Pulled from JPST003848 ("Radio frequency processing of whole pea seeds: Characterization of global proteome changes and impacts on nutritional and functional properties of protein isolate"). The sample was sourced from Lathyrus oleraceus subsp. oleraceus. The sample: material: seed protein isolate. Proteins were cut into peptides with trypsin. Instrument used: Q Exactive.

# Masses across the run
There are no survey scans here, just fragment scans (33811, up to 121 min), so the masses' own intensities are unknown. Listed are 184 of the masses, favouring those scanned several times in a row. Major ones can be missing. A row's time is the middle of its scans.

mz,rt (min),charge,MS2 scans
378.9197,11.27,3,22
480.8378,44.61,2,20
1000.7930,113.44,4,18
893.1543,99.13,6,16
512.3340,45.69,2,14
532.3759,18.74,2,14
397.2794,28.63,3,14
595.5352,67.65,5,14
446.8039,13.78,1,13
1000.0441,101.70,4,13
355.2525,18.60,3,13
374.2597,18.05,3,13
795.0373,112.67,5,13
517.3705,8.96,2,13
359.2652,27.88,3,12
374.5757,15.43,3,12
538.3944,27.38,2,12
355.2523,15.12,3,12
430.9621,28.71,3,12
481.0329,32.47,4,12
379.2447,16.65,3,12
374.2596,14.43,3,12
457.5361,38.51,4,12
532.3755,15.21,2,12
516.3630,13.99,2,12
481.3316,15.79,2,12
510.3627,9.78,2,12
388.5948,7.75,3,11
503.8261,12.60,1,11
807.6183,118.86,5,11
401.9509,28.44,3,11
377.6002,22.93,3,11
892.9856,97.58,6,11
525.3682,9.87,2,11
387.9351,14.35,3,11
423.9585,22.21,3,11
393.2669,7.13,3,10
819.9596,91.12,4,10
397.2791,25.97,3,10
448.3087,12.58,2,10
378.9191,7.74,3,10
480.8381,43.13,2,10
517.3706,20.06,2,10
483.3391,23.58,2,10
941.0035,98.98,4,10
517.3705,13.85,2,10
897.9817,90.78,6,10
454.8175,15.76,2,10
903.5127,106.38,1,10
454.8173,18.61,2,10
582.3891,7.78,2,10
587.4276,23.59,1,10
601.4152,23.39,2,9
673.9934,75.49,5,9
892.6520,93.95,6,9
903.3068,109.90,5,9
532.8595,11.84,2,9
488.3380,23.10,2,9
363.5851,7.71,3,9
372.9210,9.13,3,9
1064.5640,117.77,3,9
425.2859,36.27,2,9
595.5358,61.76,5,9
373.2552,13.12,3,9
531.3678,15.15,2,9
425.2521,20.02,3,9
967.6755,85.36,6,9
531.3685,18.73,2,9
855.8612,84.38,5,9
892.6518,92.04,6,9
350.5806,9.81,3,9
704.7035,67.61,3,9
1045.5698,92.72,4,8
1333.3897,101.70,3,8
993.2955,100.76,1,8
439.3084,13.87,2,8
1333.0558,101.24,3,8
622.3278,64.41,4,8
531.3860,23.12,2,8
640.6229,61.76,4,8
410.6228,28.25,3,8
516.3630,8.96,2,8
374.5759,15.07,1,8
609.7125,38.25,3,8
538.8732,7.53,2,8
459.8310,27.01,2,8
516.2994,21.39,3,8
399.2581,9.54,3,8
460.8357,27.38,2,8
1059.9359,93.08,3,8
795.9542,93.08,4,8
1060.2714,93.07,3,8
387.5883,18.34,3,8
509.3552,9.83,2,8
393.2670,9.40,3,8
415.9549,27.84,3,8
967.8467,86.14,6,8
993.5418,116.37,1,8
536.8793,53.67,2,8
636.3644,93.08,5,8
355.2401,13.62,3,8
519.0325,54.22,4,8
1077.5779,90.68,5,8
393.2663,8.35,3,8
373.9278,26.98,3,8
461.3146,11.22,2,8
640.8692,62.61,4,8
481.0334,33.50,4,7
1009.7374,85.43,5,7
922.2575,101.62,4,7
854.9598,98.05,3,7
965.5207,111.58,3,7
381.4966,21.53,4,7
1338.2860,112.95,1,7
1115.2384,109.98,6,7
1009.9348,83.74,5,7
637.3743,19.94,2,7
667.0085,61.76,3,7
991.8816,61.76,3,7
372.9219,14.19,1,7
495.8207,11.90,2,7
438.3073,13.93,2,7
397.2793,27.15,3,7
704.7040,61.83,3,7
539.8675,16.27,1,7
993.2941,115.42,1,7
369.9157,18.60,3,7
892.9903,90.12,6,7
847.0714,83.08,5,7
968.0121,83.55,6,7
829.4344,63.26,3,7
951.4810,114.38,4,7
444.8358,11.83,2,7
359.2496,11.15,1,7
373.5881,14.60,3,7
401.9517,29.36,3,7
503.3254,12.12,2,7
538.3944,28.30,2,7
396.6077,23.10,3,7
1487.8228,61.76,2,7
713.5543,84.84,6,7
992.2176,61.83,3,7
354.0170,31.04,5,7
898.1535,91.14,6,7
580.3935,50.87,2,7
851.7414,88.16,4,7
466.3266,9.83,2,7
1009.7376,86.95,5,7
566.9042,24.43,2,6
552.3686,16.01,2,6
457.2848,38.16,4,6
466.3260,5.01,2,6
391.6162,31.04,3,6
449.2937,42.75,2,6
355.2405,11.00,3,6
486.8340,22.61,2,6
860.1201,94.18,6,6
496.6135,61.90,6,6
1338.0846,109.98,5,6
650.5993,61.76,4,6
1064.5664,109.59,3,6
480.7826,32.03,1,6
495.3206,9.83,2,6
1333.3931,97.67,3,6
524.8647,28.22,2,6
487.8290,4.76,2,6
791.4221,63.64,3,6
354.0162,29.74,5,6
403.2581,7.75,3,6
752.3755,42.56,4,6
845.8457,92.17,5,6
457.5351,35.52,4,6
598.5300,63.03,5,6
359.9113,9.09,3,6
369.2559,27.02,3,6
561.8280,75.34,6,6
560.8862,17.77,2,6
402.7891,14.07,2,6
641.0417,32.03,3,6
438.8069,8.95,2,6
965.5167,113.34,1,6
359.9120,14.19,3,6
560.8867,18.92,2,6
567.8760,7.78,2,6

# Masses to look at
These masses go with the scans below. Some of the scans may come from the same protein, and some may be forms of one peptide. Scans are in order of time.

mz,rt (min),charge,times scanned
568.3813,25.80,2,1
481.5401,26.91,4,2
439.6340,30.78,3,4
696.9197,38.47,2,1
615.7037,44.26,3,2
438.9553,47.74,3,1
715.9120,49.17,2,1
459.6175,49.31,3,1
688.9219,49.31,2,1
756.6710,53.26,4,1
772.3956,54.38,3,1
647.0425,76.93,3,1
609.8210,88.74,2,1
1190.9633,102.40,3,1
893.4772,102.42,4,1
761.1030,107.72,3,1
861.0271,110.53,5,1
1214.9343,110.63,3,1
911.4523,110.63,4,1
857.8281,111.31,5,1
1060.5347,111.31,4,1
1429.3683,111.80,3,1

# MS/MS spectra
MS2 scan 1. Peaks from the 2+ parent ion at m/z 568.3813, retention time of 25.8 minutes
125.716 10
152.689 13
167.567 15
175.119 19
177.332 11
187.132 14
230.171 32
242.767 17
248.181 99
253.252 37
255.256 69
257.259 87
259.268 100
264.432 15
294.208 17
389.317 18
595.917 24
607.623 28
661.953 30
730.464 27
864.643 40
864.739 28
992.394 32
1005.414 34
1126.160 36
Peptide matches: unidentified

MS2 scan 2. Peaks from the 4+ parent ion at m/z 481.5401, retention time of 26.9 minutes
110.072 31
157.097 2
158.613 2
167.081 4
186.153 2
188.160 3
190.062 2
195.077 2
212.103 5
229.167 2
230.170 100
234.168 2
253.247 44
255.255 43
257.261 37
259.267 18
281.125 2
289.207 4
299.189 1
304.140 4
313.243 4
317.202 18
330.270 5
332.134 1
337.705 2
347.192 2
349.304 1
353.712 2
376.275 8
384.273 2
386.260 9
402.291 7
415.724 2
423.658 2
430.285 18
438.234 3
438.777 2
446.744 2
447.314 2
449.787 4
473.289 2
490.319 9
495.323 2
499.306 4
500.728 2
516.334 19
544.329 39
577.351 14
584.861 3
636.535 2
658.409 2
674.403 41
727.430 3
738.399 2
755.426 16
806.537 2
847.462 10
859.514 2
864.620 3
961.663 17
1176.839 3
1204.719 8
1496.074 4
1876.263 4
Peptide matches:
#1 [TMT6plex]-SINPNHK[TMT6plex]PSNK[TMT6plex], almost certain
Protein: NADPH-dependent aldehyde reductase 1 (KIW84_040221, A0A9D4X4R2)
Interpreted peaks:
376.275: y1
490.319: y2
577.351: y3
674.403: y4
337.705: y4²⁺
516.334: y5²⁺
584.861: y6²⁺
317.202: b1
430.285: b2
544.329: b3
755.426: b5
446.744: b6²⁺
473.289: y2-NH3
738.399: b5-NH3
438.234: b6-NH3²⁺
289.207: a1
402.291: a2
727.430: a5
110.072: imm. H
230.170: tag ion

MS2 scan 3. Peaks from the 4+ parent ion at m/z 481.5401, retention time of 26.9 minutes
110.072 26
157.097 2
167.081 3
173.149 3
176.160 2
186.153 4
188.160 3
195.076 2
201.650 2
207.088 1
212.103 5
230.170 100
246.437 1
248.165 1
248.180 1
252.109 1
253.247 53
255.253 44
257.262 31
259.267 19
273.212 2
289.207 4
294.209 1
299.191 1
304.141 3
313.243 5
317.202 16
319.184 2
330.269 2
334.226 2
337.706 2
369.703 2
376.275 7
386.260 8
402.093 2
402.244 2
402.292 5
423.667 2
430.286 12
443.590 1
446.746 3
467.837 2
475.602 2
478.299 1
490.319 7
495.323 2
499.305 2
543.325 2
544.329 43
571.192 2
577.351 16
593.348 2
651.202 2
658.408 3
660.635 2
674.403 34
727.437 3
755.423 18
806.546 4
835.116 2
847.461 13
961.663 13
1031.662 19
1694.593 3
The same precursor as scan 2 and at about the same time. The peaks in common include that scan's b3, b5, b6²⁺, y1, y2, y3, y4 and y4²⁺.
Peptide matches:
#1 [TMT6plex]-SINPNHK[TMT6plex]PSNK[TMT6plex], almost certain
Protein: NADPH-dependent aldehyde reductase 1 (KIW84_040221, A0A9D4X4R2)
Interpreted peaks:
376.275: y1
490.319: y2
577.351: y3
674.403: y4
337.706: y4²⁺
1031.662: y5
317.202: b1
430.286: b2
544.329: b3
755.423: b5
446.746: b6²⁺
289.207: a1
402.292: a2
110.072: imm. H
230.170: tag ion

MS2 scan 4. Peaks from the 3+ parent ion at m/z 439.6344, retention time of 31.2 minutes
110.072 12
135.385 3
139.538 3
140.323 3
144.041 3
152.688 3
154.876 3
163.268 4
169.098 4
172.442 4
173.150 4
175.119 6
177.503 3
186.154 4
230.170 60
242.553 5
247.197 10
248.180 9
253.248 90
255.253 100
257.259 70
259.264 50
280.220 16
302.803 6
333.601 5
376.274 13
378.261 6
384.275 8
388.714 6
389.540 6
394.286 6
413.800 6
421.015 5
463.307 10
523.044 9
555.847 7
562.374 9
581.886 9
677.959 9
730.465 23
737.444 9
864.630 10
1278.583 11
Peptide matches: unknown

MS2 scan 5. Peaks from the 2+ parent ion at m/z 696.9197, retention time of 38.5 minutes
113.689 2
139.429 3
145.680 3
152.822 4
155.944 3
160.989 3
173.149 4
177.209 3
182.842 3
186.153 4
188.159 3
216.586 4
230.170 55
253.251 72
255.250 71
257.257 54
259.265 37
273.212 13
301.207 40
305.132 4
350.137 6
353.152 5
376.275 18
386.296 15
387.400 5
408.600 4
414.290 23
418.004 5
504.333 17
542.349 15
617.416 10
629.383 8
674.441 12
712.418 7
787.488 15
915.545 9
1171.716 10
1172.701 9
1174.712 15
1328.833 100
Peptide matches:
#1 [TMT6plex]-AIQSM[Oxidation]IQK[TMT6plex], almost certain
Protein: Ubiquitin carboxyl-terminal hydrolase (KIW84_042275, A0A9D4XC05)
Interpreted peaks:
376.275: y1
504.333: y2
617.416: y3
301.207: b1
414.290: b2
542.349: b3
629.383: b4
787.488: y5-CH4SO
915.545: y6-CH4SO
712.418: b5-CH4SO
273.212: a1
386.296: a2
230.170: tag ion

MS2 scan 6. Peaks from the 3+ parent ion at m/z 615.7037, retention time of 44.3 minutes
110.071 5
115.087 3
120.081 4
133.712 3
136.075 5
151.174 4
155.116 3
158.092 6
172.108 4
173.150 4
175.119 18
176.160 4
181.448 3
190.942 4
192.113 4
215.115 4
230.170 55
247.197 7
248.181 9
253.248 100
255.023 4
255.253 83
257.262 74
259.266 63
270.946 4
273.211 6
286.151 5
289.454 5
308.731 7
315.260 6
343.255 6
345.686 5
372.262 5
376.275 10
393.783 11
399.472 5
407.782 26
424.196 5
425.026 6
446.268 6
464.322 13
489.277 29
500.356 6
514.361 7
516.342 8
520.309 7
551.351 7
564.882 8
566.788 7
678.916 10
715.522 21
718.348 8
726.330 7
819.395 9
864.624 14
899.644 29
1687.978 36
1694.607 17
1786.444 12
Peptide matches:
#1 [TMT6plex]-GK[TMT6plex]VALVTGGDSGIGR, almost certain
Protein: NADPH-dependent aldehyde reductase 1 (KIW84_040221, A0A9D4X4R2)
Interpreted peaks:
175.119: y1
489.277: y5
718.348: y8
819.395: y9
520.309: y14³⁺
372.262: b3²⁺
407.782: b4²⁺
464.322: b5²⁺
678.916: b10²⁺
158.092: y1-NH3
215.115: y2-NH3
715.522: a3
230.170: tag ion

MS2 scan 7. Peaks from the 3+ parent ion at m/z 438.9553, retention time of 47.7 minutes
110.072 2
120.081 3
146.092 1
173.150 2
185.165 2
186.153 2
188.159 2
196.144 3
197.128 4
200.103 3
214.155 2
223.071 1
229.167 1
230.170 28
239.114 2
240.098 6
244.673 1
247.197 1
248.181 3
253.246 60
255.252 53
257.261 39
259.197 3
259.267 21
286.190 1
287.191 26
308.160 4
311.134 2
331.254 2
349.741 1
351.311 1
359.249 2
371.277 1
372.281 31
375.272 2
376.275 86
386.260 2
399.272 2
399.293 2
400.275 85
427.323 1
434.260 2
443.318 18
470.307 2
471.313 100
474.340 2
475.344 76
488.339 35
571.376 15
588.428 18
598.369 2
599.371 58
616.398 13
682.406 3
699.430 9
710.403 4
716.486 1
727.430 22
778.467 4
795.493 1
Peptide matches:
#1 [TMT6plex]-GLAQQLVK[TMT6plex], almost certain
Protein: NADPH-dependent aldehyde reductase 1 (KIW84_040221, A0A9D4X4R2)
Interpreted peaks:
376.275: y1
475.344: y2
588.428: y3
716.486: y4
287.191: b1
400.275: b2
471.313: b3
599.371: b4
727.430: b5
359.249: y1-NH3
710.403: b5-NH3
259.197: a1
372.281: a2
443.318: a3
571.376: a4
699.430: a5
200.103: internal AQ
230.170: tag ion

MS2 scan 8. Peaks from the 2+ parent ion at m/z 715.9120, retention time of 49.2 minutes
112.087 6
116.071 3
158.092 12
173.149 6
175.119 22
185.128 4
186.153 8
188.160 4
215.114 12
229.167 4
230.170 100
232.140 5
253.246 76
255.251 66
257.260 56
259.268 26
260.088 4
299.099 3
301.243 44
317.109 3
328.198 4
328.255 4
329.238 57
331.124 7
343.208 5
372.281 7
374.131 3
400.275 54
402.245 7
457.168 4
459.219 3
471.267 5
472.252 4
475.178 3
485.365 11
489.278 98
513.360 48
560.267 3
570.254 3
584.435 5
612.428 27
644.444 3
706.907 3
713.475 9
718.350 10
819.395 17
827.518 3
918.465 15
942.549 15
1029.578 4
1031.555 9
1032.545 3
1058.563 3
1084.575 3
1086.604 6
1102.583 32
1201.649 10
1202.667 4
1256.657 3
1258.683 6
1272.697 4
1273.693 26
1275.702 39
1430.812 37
Against scan 6, this peptide measures about 414.28 Da lighter. Shared peaks include that scan's y1, y5, y8 and y9.
Peptide matches:
#1 [TMT6plex]-VALVTGGDSGIGR, almost certain
Protein: NADPH-dependent aldehyde reductase 1 (KIW84_040221, A0A9D4X4R2)
Interpreted peaks:
175.119: y1
232.140: y2
402.245: y4
489.278: y5
718.350: y8
819.395: y9
918.465: y10
1031.555: y11
1102.583: y12
329.238: b1
400.275: b2
513.360: b3
612.428: b4
713.475: b5
827.518: b7
942.549: b8
1029.578: b9
1086.604: b10
158.092: y1-NH3
215.114: y2-NH3
328.198: y3-NH3
471.267: y5-H2O
472.252: y5-NH3
1084.575: y12-H2O
301.243: a1
372.281: a2
485.365: a3
584.435: a4
706.907: prec-H2O²⁺
1430.812: prec
185.128: internal AL
260.088: internal GDS
317.109: internal GGDS
331.124: internal TGGD
112.087: imm. R-NH3
230.170: tag ion

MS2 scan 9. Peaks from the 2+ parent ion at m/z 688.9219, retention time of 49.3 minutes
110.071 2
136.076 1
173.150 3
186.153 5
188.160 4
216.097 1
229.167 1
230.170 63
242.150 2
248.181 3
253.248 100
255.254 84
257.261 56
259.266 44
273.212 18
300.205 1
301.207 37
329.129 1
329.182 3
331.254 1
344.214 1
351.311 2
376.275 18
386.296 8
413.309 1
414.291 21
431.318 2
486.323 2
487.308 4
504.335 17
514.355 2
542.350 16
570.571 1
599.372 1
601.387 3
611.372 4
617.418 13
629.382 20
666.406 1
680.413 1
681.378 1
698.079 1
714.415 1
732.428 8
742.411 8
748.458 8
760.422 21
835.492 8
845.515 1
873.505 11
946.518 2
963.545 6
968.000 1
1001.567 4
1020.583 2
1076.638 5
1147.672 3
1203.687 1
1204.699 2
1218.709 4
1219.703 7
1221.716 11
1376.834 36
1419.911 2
Relative to scan 5, this peptide measures about 16.00 Da lighter. Shared peaks include that scan's b1, b2, b3, b4, y1, y2 and y3.
Peptide matches:
#1 [TMT6plex]-AIQSMIQK[TMT6plex], almost certain
Protein: Ubiquitin carboxyl-terminal hydrolase (KIW84_042275, A0A9D4XC05)
Interpreted peaks:
376.275: y1
504.335: y2
617.418: y3
748.458: y4
835.492: y5
963.545: y6
1076.638: y7
301.207: b1
414.291: b2
542.350: b3
629.382: b4
760.422: b5
873.505: b6
1001.567: b7
486.323: y2-H2O
487.308: y2-NH3
946.518: y6-NH3
611.372: b4-H2O
742.411: b5-H2O
273.212: a1
386.296: a2
514.355: a3
601.387: a4
732.428: a5
845.515: a6
680.413: prec-NH3²⁺
1376.834: prec
329.182: internal IQS
230.170: tag ion

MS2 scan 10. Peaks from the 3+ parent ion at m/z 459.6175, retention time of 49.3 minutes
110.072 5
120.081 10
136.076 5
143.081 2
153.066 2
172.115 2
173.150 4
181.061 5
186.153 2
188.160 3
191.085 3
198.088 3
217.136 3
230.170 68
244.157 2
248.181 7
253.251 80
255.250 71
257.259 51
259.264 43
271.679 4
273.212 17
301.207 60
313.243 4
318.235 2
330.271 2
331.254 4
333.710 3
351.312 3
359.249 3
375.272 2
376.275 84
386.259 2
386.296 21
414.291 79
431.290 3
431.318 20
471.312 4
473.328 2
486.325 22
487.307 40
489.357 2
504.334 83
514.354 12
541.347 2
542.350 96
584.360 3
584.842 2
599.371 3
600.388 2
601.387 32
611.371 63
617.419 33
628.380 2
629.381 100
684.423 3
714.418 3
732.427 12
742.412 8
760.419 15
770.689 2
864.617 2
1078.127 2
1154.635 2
The same neutral mass as scan 9, at another charge and at about the same time. The peaks in common include that scan's b1, b2, b3, b4, b5, y1, y2 and y3.
Peptide matches:
#1 [TMT6plex]-AIQSMIQK[TMT6plex], almost certain
Protein: Ubiquitin carboxyl-terminal hydrolase (KIW84_042275, A0A9D4XC05)
Interpreted peaks:
376.275: y1
504.334: y2
617.419: y3
301.207: b1
414.291: b2
542.350: b3
629.381: b4
760.419: b5
359.249: y1-NH3
486.325: y2-H2O
487.307: y2-NH3
244.157: y2-NH3²⁺
600.388: y3-NH3
611.371: b4-H2O
742.412: b5-H2O
273.212: a1
386.296: a2
514.354: a3
601.387: a4
732.427: a5
230.170: tag ion

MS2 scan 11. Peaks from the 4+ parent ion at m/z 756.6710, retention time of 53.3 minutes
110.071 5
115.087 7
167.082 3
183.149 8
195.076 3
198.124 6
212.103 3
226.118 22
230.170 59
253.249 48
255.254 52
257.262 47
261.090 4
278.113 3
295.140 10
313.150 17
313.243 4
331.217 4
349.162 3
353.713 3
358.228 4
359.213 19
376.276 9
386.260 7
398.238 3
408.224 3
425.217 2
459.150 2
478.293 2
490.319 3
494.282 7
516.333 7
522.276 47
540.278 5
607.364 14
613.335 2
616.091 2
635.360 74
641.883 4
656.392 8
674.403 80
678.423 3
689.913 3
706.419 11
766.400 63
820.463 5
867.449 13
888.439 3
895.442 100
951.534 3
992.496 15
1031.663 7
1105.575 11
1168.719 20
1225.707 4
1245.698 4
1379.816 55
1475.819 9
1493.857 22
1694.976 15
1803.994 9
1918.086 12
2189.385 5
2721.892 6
Against scan 2, this peptide measures about 1100.52 Da heavier. Recurring here: scan 2's y1, y2, y4 and y5²⁺.
Peptide matches:
#1 [TMT6plex]-EYLMEPLPQSINPNHK[TMT6plex]PSNK[TMT6plex], almost certain
Protein: NADPH-dependent aldehyde reductase 1 (KIW84_040221, A0A9D4X4R2)
Interpreted peaks:
376.276: y1
490.319: y2
674.403: y4
1031.663: y5
516.333: y5²⁺
1168.719: y6
641.883: y7²⁺
1379.816: y8
1493.857: y9
359.213: b1
522.276: b2
635.360: b3
766.400: b4
895.442: b5
992.496: b6
1105.575: b7
656.392: y4-H2O
951.534: y13-NH3²⁺
331.217: a1
494.282: a2
607.364: a3
867.449: a5
198.124: internal PQ-CO
212.103: internal NP
226.118: internal PQ
261.090: internal ME
295.140: internal PQS-H2O
313.150: internal PQS
349.162: internal PNH
540.278: internal PQSIN
706.419: internal PNHK[TMT6plex]
110.071: imm. H
230.170: tag ion

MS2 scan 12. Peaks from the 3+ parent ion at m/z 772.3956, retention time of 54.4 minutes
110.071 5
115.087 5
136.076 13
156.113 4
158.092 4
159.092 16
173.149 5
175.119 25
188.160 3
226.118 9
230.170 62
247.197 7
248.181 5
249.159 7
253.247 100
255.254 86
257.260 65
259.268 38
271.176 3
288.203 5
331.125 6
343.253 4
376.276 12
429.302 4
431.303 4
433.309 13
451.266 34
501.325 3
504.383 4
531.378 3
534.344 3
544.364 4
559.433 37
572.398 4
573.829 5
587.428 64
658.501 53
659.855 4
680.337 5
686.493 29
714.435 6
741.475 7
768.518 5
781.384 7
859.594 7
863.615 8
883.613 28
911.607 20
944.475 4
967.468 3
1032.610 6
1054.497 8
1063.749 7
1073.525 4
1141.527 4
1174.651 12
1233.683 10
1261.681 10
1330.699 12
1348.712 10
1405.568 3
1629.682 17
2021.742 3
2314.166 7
Peptide matches:
#1 [+229.1629]-K[+229.1629]VPQC[+45.9877]NSSWTNDYIR, highly likely
Protein: Acetyltransferase component of pyruvate dehydrogenase complex (KIW84_045811, A0A9D5AXP6)
Interpreted peaks:
175.119: y1
288.203: y2
451.266: y3
680.337: y5
781.384: y6
967.468: y7
1054.497: y8
1141.527: y9
1629.682: y13
587.428: b1
686.493: b2
911.607: b4
1174.651: b6
1261.681: b7
1348.712: b8
158.092: y1-NH3
271.176: y2-NH3
1330.699: b8-H2O
559.433: a1
658.501: a2
883.613: a4
1233.683: a7
226.118: internal PQ
331.125: internal TND
136.076: imm. Y
159.092: imm. W
230.170: tag ion

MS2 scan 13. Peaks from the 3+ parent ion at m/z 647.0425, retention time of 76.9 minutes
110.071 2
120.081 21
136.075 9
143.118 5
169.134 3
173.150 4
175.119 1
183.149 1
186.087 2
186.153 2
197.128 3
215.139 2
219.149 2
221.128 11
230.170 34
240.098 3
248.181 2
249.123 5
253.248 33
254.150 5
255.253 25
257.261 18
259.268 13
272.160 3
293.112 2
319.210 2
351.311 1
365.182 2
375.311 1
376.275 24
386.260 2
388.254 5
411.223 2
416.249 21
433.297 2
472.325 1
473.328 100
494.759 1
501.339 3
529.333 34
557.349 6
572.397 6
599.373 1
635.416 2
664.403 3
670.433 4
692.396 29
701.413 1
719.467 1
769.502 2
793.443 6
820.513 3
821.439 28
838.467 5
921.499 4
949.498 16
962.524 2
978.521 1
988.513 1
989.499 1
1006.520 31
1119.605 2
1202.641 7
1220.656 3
Peptide matches:
#1 [TMT6plex]-WLYEQGITFVPK[TMT6plex], almost certain
Protein: NADP-dependent oxidoreductase domain-containing protein (KIW84_020077, A0A9D4Y8Q0)
Interpreted peaks:
376.275: y1
473.328: y2
572.397: y3
719.467: y4
820.513: y5
416.249: b1
529.333: b2
692.396: b3
821.439: b4
949.498: b5
1006.520: b6
1119.605: b7
1220.656: b8
988.513: b6-H2O
989.499: b6-NH3
1202.641: b8-H2O
388.254: a1
501.339: a2
664.403: a3
793.443: a4
921.499: a5
978.521: a6
169.134: internal VP-CO
186.087: internal QG
197.128: internal VP
215.139: internal IT
221.128: internal TF-CO
249.123: internal TF
254.150: internal GIT-H2O
272.160: internal GIT
293.112: internal YE
120.081: imm. F
136.075: imm. Y
230.170: tag ion

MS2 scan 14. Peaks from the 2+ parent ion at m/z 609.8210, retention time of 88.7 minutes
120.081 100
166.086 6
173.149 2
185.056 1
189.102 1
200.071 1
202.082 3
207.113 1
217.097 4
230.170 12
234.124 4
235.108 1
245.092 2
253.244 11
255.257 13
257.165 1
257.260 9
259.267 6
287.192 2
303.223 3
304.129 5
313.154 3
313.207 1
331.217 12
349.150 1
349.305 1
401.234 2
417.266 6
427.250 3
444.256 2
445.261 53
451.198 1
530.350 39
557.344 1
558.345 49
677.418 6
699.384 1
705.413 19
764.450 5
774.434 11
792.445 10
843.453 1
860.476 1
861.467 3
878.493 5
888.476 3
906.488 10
Peptide matches:
#1 [TMT6plex]-TNIFSNFF, almost certain
Protein: NADPH-dependent aldehyde reductase 1 (KIW84_040221, A0A9D4X4R2)
Interpreted peaks:
166.086: y1
313.154: y2
331.217: b1
445.261: b2
558.345: b3
705.413: b4
792.445: b5
906.488: b6
427.250: b2-H2O
774.434: b5-H2O
888.476: b6-H2O
303.223: a1
417.266: a2
530.350: a3
677.418: a4
764.450: a5
878.493: a6
202.082: internal SN
207.113: internal FS-CO
217.097: internal FS-H2O
235.108: internal FS
349.150: internal FSN
120.081: imm. F
230.170: tag ion

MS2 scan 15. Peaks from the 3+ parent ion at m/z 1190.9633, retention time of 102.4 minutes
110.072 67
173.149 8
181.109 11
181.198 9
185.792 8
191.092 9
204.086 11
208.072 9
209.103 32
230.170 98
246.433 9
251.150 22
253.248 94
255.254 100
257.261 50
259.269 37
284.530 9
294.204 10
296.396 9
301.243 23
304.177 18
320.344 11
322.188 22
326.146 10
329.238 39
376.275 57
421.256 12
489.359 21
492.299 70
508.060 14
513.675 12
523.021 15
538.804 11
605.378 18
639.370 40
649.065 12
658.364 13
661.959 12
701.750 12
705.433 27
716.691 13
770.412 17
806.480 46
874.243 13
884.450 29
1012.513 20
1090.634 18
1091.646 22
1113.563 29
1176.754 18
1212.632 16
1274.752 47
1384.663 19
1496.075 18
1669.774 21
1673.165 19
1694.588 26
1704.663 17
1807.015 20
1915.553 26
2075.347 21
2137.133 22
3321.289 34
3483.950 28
Peptide matches:
#1 [+229.1629]-VYFMNQTVGN[+0.9840]AC[+45.9877]GTIGLLHALGNITSEIK[+229.1629] via the M+1 peak, more likely than not
#2 [+229.1629]-VYFMNQTVGNAC[+45.9877]GTIGLLHALGNITSEIK[+229.1629] via the M+2 peak, less likely
Either deamidation, or the instrument picked a heavier isotope.
Protein: Ubiquitin carboxyl-terminal hydrolase (KIW84_042275, A0A9D4XC05)
Interpreted peaks for the leading candidate:
376.275: y1
489.359: y2
705.433: y4
806.480: y5
1090.634: y8
1274.752: y10
329.238: b1
492.299: b2
639.370: b3
770.412: b4
884.450: b5
1012.513: b6
1113.563: b7
1212.632: b8
1384.663: b10
301.243: a1
322.188: internal LHA
421.256: internal GLLH
110.072: imm. H
230.170: tag ion
1091.646: y8 isotope

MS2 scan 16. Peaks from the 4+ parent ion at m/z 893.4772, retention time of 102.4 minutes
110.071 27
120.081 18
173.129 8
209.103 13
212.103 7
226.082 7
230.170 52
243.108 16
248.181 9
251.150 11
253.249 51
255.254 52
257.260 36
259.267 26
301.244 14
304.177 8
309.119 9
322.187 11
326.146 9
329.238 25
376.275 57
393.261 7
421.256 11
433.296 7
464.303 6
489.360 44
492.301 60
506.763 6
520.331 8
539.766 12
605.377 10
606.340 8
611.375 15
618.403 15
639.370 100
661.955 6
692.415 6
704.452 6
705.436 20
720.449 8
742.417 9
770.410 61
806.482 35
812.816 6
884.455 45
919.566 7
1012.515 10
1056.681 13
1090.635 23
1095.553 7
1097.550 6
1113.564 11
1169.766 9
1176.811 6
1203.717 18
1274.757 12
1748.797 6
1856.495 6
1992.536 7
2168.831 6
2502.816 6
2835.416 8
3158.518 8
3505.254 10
Peptide matches:
#1 [+229.1629]-VYFMNQTVGNAC[+45.9877]GTIGLLHALGNITSEIK[+229.1629] via the M+2 peak, highly likely
Protein: Ubiquitin carboxyl-terminal hydrolase (KIW84_042275, A0A9D4XC05)
Interpreted peaks:
376.275: y1
489.360: y2
618.403: y3
705.436: y4
806.482: y5
919.566: y6
1090.635: y8
1203.717: y9
1274.757: y10
329.238: b1
492.301: b2
639.370: b3
770.410: b4
884.455: b5
1012.515: b6
1113.564: b7
1095.553: b7-H2O
301.244: a1
464.303: a2
611.375: a3
742.417: a4
209.103: internal HA
243.108: internal NQ
251.150: internal LH
322.187: internal LHA
421.256: internal GLLH
110.071: imm. H
120.081: imm. F
230.170: tag ion

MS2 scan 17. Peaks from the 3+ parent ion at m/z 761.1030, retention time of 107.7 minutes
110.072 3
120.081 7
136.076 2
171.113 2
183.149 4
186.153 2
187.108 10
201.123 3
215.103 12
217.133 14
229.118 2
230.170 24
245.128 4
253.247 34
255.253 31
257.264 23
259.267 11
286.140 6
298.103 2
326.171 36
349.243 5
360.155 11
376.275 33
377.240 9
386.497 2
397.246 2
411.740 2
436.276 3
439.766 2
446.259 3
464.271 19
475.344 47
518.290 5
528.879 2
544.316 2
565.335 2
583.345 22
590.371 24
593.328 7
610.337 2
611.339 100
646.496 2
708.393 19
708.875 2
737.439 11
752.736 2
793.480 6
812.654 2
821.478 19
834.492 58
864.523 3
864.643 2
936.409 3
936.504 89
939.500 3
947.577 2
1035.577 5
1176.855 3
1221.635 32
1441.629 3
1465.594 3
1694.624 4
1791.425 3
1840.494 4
Peptide matches:
#1 [TMT6plex]-FSFPIDVADLLPFDVK[TMT6plex], almost certain
Protein: NADP-dependent oxidoreductase domain-containing protein (KIW84_020077, A0A9D4Y8Q0)
Interpreted peaks:
376.275: y1
475.344: y2
590.371: y3
737.439: y4
834.492: y5
947.577: y6
377.240: b1
464.271: b2
611.339: b3
708.393: b4
821.478: b5
936.504: b6
1035.577: b7
1221.635: b9
446.259: b2-H2O
593.328: b3-H2O
349.243: a1
436.276: a2
583.345: a3
793.480: a5
171.113: internal VA
187.108: internal DV-CO
201.123: internal ID-CO
215.103: internal DV
217.133: internal FP-CO
229.118: internal ID
245.128: internal FP
286.140: internal DVA
326.171: internal PID
360.155: internal PFD
120.081: imm. F
230.170: tag ion

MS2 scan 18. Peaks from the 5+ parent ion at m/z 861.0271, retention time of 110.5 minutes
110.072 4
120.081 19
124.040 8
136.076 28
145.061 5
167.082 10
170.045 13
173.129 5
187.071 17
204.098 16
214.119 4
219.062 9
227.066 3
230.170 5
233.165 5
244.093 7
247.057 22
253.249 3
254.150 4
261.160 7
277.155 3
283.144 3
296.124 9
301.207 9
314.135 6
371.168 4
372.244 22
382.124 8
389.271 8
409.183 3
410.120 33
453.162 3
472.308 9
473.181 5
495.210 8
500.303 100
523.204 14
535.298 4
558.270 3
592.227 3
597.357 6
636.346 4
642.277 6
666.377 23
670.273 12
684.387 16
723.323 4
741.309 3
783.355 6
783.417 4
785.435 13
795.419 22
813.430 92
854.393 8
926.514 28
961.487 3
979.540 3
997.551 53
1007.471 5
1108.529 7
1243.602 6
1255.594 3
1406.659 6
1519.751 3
Peptide matches:
#1 [+229.1629]-AAQPSEIAPC[+45.9877]YLFLASLQDSSYFTGQVLHPNGGM[+15.9949]IVNA, highly likely
Protein: NADPH-dependent aldehyde reductase 1 (KIW84_040221, A0A9D4X4R2)
Interpreted peaks:
204.098: y2
301.207: b1
372.244: b2
500.303: b3
597.357: b4
684.387: b5
813.430: b6
926.514: b7
997.551: b8
1243.602: b10
1406.659: b11
1519.751: b12
187.071: y2-NH3
961.487: y10-CH4SO
666.377: b5-H2O
795.419: b6-H2O
979.540: b8-H2O
472.308: a3
785.435: a6
214.119: internal VN
219.062: internal PC[+45.9877]-CO
233.165: internal LF-CO
244.093: internal QD
247.057: internal PC[+45.9877]
261.160: internal LF
277.155: internal YL
296.124: internal PSE-H2O
314.135: internal PSE
410.120: internal PC[+45.9877]Y
453.162: internal DSSY
473.181: internal PNGGM[+15.9949]
523.204: internal PC[+45.9877]YL
670.273: internal PC[+45.9877]YLF
783.355: internal PC[+45.9877]YLFL
110.072: imm. H
120.081: imm. F
136.076: imm. Y
230.170: tag ion

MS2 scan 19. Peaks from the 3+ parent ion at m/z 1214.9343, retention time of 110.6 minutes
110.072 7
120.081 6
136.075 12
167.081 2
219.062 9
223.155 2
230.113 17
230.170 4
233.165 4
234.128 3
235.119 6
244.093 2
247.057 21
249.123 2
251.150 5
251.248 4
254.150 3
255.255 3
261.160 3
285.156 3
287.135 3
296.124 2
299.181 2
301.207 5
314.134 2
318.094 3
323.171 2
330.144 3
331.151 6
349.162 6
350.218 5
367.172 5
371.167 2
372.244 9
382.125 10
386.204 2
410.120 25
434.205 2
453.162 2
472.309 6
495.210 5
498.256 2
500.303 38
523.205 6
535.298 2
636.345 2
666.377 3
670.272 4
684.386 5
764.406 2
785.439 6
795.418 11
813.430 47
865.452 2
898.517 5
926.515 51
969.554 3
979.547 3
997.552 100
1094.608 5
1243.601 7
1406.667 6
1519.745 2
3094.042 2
Against scan 18, the neutral mass is about 658.32 Da lighter. Shared peaks include scan 18's b3, b5, b6, b7, b8, b10, b11 and b12.
Peptide matches:
#1 [+229.1629]-AAQPSEIAPC[+45.9877]YLFLASLQDSSYFTGQVLHPN, highly likely
Protein: NADPH-dependent aldehyde reductase 1 (KIW84_040221, A0A9D4X4R2)
Interpreted peaks:
230.113: y2
367.172: y3
764.406: y7
865.452: y8
301.207: b1
372.244: b2
500.303: b3
684.386: b5
813.430: b6
926.515: b7
997.552: b8
1094.608: b9
1243.601: b10
1406.667: b11
1519.745: b12
349.162: y3-H2O
498.256: y9-NH3²⁺
666.377: b5-H2O
795.418: b6-H2O
979.547: b8-H2O
472.309: a3
785.439: a6
898.517: a7
969.554: a8
219.062: internal PC[+45.9877]-CO
223.155: internal LH-CO
233.165: internal LF-CO
235.119: internal HP
244.093: internal QD
247.057: internal PC[+45.9877]
249.123: internal FT
251.150: internal LH
261.160: internal LF
285.156: internal GQV
287.135: internal TGQ
296.124: internal PSE-H2O
314.134: internal PSE
318.094: internal APC[+45.9877]
350.218: internal VLH
386.204: internal TGQV
410.120: internal PC[+45.9877]Y
434.205: internal FTGQ
453.162: internal DSSY
523.205: internal PC[+45.9877]YL
670.272: internal PC[+45.9877]YLF
110.072: imm. H
120.081: imm. F
136.075: imm. Y
230.170: tag ion

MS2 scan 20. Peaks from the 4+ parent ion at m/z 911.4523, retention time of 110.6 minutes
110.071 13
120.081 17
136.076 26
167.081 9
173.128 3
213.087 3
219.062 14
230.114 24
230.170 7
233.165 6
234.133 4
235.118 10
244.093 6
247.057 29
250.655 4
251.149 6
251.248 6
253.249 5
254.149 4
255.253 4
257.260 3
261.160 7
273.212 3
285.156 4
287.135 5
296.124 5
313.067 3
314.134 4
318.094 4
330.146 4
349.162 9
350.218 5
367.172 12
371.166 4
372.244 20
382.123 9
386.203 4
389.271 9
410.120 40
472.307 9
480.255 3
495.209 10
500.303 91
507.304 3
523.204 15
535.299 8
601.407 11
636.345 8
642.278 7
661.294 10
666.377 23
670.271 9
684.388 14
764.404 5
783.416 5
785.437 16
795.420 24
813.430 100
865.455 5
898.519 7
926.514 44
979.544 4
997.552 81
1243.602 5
Same neutral mass as scan 19, in a different charge state and at about the same time. Shared peaks include that scan's b6, b7, b8, b10, y2, y3, y7 and y8.
Peptide matches:
#1 [+229.1629]-AAQPSEIAPC[+45.9877]YLFLASLQDSSYFTGQVLHPN, highly likely
Protein: NADPH-dependent aldehyde reductase 1 (KIW84_040221, A0A9D4X4R2)
Interpreted peaks:
230.114: y2
367.172: y3
480.255: y4
764.404: y7
865.455: y8
372.244: b2
500.303: b3
684.388: b5
813.430: b6
926.514: b7
997.552: b8
1243.602: b10
213.087: y2-NH3
349.162: y3-H2O
666.377: b5-H2O
795.420: b6-H2O
979.544: b8-H2O
273.212: a1
472.307: a3
785.437: a6
898.519: a7
219.062: internal PC[+45.9877]-CO
233.165: internal LF-CO
235.118: internal HP
244.093: internal QD
247.057: internal PC[+45.9877]
251.149: internal LH
261.160: internal LF
285.156: internal GQV
287.135: internal TGQ
296.124: internal PSE-H2O
313.067: internal C[+45.9877]Y
314.134: internal PSE
318.094: internal APC[+45.9877]
350.218: internal VLH
386.203: internal TGQV
410.120: internal PC[+45.9877]Y
523.204: internal PC[+45.9877]YL
670.271: internal PC[+45.9877]YLF
110.071: imm. H
120.081: imm. F
136.076: imm. Y
230.170: tag ion

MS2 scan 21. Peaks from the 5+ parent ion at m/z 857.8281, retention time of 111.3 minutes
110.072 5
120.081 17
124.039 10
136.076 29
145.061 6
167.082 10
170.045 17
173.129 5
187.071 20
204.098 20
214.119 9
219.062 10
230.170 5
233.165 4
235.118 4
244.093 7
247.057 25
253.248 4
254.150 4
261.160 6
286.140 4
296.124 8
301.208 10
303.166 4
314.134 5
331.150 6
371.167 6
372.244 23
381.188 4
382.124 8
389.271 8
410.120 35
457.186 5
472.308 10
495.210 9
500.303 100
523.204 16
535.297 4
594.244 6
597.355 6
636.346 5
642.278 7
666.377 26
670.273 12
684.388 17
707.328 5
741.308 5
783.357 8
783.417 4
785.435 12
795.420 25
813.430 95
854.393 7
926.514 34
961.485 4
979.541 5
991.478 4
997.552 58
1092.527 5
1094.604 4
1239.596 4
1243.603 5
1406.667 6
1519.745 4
Compared with scan 18, the neutral mass is about 16.00 Da lighter. Shared peaks include that scan's b5, b6, b7, b8, b10, b11, b12 and y2.
Peptide matches:
#1 [+229.1629]-AAQPSEIAPC[+45.9877]YLFLASLQDSSYFTGQVLHPNGGMIVNA, highly likely
Protein: NADPH-dependent aldehyde reductase 1 (KIW84_040221, A0A9D4X4R2)
Interpreted peaks:
204.098: y2
303.166: y3
301.208: b1
372.244: b2
500.303: b3
597.355: b4
684.388: b5
813.430: b6
926.514: b7
997.552: b8
1094.604: b9
1243.603: b10
1406.667: b11
1519.745: b12
187.071: y2-NH3
286.140: y3-NH3
666.377: b5-H2O
795.420: b6-H2O
979.541: b8-H2O
472.308: a3
785.435: a6
214.119: internal VN
219.062: internal PC[+45.9877]-CO
233.165: internal LF-CO
235.118: internal HP
244.093: internal QD
247.057: internal PC[+45.9877]
261.160: internal LF
296.124: internal PSE-H2O
314.134: internal PSE
410.120: internal PC[+45.9877]Y
457.186: internal PNGGM
523.204: internal PC[+45.9877]YL
670.273: internal PC[+45.9877]YLF
783.357: internal PC[+45.9877]YLFL
110.072: imm. H
120.081: imm. F
136.076: imm. Y
230.170: tag ion

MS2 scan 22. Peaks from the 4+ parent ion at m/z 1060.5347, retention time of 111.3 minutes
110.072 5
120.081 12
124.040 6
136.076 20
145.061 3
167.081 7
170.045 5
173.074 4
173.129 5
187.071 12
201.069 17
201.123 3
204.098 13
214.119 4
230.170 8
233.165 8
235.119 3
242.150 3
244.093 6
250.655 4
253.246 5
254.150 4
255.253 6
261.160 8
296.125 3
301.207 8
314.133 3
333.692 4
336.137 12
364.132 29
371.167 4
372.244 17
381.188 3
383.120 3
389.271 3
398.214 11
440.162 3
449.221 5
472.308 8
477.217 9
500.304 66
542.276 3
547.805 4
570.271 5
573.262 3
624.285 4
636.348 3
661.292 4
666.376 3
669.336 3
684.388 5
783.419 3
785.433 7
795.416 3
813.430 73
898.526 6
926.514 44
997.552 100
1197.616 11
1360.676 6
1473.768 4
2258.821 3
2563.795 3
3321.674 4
Against scan 21, the neutral mass is about 45.99 Da lighter. The peaks in common include scan 21's b1, b2, b3, b5, b6, b7, b8 and y2. Moved by the same mass: scan 21's b10 to 1197.616, b11 to 1360.676, b12 to 1473.768.
Peptide matches:
#1 [+229.1629]-AAQPSEIAPCYLFLASLQDSSYFTGQVLHPNGGMIVNA, highly likely
Protein: NADPH-dependent aldehyde reductase 1 (KIW84_040221, A0A9D4X4R2)
Interpreted peaks:
204.098: y2
301.207: b1
372.244: b2
500.304: b3
684.388: b5
813.430: b6
926.514: b7
997.552: b8
1197.616: b10
1360.676: b11
1473.768: b12
187.071: y2-NH3
666.376: b5-H2O
795.416: b6-H2O
472.308: a3
785.433: a6
898.526: a7
173.074: internal PC-CO
173.129: internal SL-CO
201.069: internal PC
201.123: internal SL
214.119: internal VN
233.165: internal LF-CO
235.119: internal HP
242.150: internal LQ
244.093: internal QD
261.160: internal LF
296.125: internal PSE-H2O
314.133: internal PSE
364.132: internal PCY
477.217: internal PCYL
570.271: internal PNGGMI
624.285: internal PCYLF
110.072: imm. H
120.081: imm. F
136.076: imm. Y
230.170: tag ion

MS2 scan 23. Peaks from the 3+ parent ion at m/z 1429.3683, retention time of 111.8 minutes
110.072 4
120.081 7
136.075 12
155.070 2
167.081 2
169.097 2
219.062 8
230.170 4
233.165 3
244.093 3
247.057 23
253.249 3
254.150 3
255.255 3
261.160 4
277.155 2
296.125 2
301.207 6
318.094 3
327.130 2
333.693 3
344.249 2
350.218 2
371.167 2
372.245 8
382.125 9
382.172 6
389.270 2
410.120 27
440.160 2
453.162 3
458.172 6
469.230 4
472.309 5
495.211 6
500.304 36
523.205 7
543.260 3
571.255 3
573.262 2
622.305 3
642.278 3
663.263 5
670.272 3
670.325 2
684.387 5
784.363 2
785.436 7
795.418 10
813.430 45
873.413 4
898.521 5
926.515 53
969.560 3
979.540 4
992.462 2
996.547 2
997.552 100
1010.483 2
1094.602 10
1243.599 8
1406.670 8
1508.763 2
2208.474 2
Compared with scan 21, the neutral mass is about 0.98 Da heavier. The peaks in common include scan 21's b3, b5, b6, b7, b8, b9, b10 and b11.
Peptide matches:
#1 [+229.1629]-AAQPSEIAPC[+45.9877]YLFLASLQDSSYFTGQVLHPN[+0.9840]GGMIVNA, more likely than not
#2 [+229.1629]-AAQPSEIAPC[+45.9877]YLFLASLQDSSYFTGQVLHPNGGMIVN[+0.9840]A, less likely
The fragments leave the site open.
Protein: NADPH-dependent aldehyde reductase 1 (KIW84_040221, A0A9D4X4R2), if the peptide is right
Interpreted peaks for the leading candidate:
873.413: y9
1508.763: y15
301.207: b1
372.245: b2
500.304: b3
684.387: b5
813.430: b6
926.515: b7
997.552: b8
1094.602: b9
1243.599: b10
1406.670: b11
795.418: b6-H2O
979.540: b8-H2O
344.249: a2
472.309: a3
785.436: a6
898.521: a7
969.560: a8
169.097: internal AP
219.062: internal PC[+45.9877]-CO
233.165: internal LF-CO
244.093: internal QD
247.057: internal PC[+45.9877]
261.160: internal LF
277.155: internal YL
318.094: internal APC[+45.9877]
327.130: internal PN[+0.9840]GG
350.218: internal VLH
410.120: internal PC[+45.9877]Y
453.162: internal DSSY
458.172: internal PN[+0.9840]GGM
523.205: internal PC[+45.9877]YL
571.255: internal PN[+0.9840]GGMI
670.272: internal PC[+45.9877]YLF
110.072: imm. H
120.081: imm. F
136.075: imm. Y
230.170: tag ion

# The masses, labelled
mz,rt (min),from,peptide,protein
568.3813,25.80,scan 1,not assigned,-
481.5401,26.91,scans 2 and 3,[TMT6plex]-SINPNHK[TMT6plex]PSNK[TMT6plex],NADPH-dependent aldehyde reductase 1 (A0A9D4X4R2)
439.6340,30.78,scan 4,not assigned,-
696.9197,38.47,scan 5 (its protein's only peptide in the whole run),[TMT6plex]-AIQSM[Oxidation]IQK[TMT6plex],Ubiquitin carboxyl-terminal hydrolase (A0A9D4XC05) (rests on one peptide)
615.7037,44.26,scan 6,[TMT6plex]-GK[TMT6plex]VALVTGGDSGIGR,NADPH-dependent aldehyde reductase 1 (A0A9D4X4R2)
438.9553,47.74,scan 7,[TMT6plex]-GLAQQLVK[TMT6plex],NADPH-dependent aldehyde reductase 1 (A0A9D4X4R2)
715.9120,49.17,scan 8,[TMT6plex]-VALVTGGDSGIGR,NADPH-dependent aldehyde reductase 1 (A0A9D4X4R2)
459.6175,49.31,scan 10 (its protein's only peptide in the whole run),[TMT6plex]-AIQSMIQK[TMT6plex],Ubiquitin carboxyl-terminal hydrolase (A0A9D4XC05) (rests on one peptide)
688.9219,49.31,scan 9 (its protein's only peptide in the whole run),[TMT6plex]-AIQSMIQK[TMT6plex],Ubiquitin carboxyl-terminal hydrolase (A0A9D4XC05) (rests on one peptide)
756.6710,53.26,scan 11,[TMT6plex]-EYLMEPLPQSINPNHK[TMT6plex]PSNK[TMT6plex],NADPH-dependent aldehyde reductase 1 (A0A9D4X4R2)
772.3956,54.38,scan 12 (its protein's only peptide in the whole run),[+229.1629]-K[+229.1629]VPQC[+45.9877]NSSWTNDYIR,Acetyltransferase component of pyruvate dehydrogenase complex (A0A9D5AXP6) (rests on one peptide)
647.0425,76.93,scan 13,[TMT6plex]-WLYEQGITFVPK[TMT6plex],NADP-dependent oxidoreductase domain-containing protein (A0A9D4Y8Q0)
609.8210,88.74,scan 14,[TMT6plex]-TNIFSNFF,NADPH-dependent aldehyde reductase 1 (A0A9D4X4R2)
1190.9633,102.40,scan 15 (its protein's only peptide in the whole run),[+229.1629]-VYFMNQTVGN[+0.9840]AC[+45.9877]GTIGLLHALGNITSEIK[+229.1629] via the M+1 peak (uncertain),Ubiquitin carboxyl-terminal hydrolase (A0A9D4XC05) (rests on one peptide)
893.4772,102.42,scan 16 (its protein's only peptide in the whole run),[+229.1629]-VYFMNQTVGNAC[+45.9877]GTIGLLHALGNITSEIK[+229.1629] via the M+2 peak,Ubiquitin carboxyl-terminal hydrolase (A0A9D4XC05) (rests on one peptide)
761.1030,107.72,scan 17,[TMT6plex]-FSFPIDVADLLPFDVK[TMT6plex],NADP-dependent oxidoreductase domain-containing protein (A0A9D4Y8Q0)
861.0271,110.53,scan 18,[+229.1629]-AAQPSEIAPC[+45.9877]YLFLASLQDSSYFTGQVLHPNGGM[+15.9949]IVNA,NADPH-dependent aldehyde reductase 1 (A0A9D4X4R2)
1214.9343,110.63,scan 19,[+229.1629]-AAQPSEIAPC[+45.9877]YLFLASLQDSSYFTGQVLHPN,NADPH-dependent aldehyde reductase 1 (A0A9D4X4R2)
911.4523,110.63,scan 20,[+229.1629]-AAQPSEIAPC[+45.9877]YLFLASLQDSSYFTGQVLHPN,NADPH-dependent aldehyde reductase 1 (A0A9D4X4R2)
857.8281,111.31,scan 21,[+229.1629]-AAQPSEIAPC[+45.9877]YLFLASLQDSSYFTGQVLHPNGGMIVNA,NADPH-dependent aldehyde reductase 1 (A0A9D4X4R2)
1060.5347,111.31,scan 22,[+229.1629]-AAQPSEIAPCYLFLASLQDSSYFTGQVLHPNGGMIVNA,NADPH-dependent aldehyde reductase 1 (A0A9D4X4R2)
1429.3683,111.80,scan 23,[+229.1629]-AAQPSEIAPC[+45.9877]YLFLASLQDSSYFTGQVLHPN[+0.9840]GGMIVNA (uncertain),"NADPH-dependent aldehyde reductase 1 (A0A9D4X4R2), if the peptide is right"

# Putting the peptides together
- Scans 2, 3, 6, 7, 8, 11, 14, 18, 19, 20, 21 and 22: 8 peptides of NADPH-dependent aldehyde reductase 1 (KIW84_040221, A0A9D4X4R2). These scans cover residues 20-39, 42-56, 157-164, 210-217 and 256-293 of its 293 residues. Scan 23 may belong here too.
- Scans 5, 9, 10, 15 and 16: 2 peptides of Ubiquitin carboxyl-terminal hydrolase (KIW84_042275, A0A9D4XC05). These scans cover residues 83-111 and 204-211 of its 227 residues.
- Scans 13 and 17: 2 peptides of NADP-dependent oxidoreductase domain-containing protein (KIW84_020077, A0A9D4Y8Q0). These scans cover residues 130-145 and 252-263 of its 314 residues.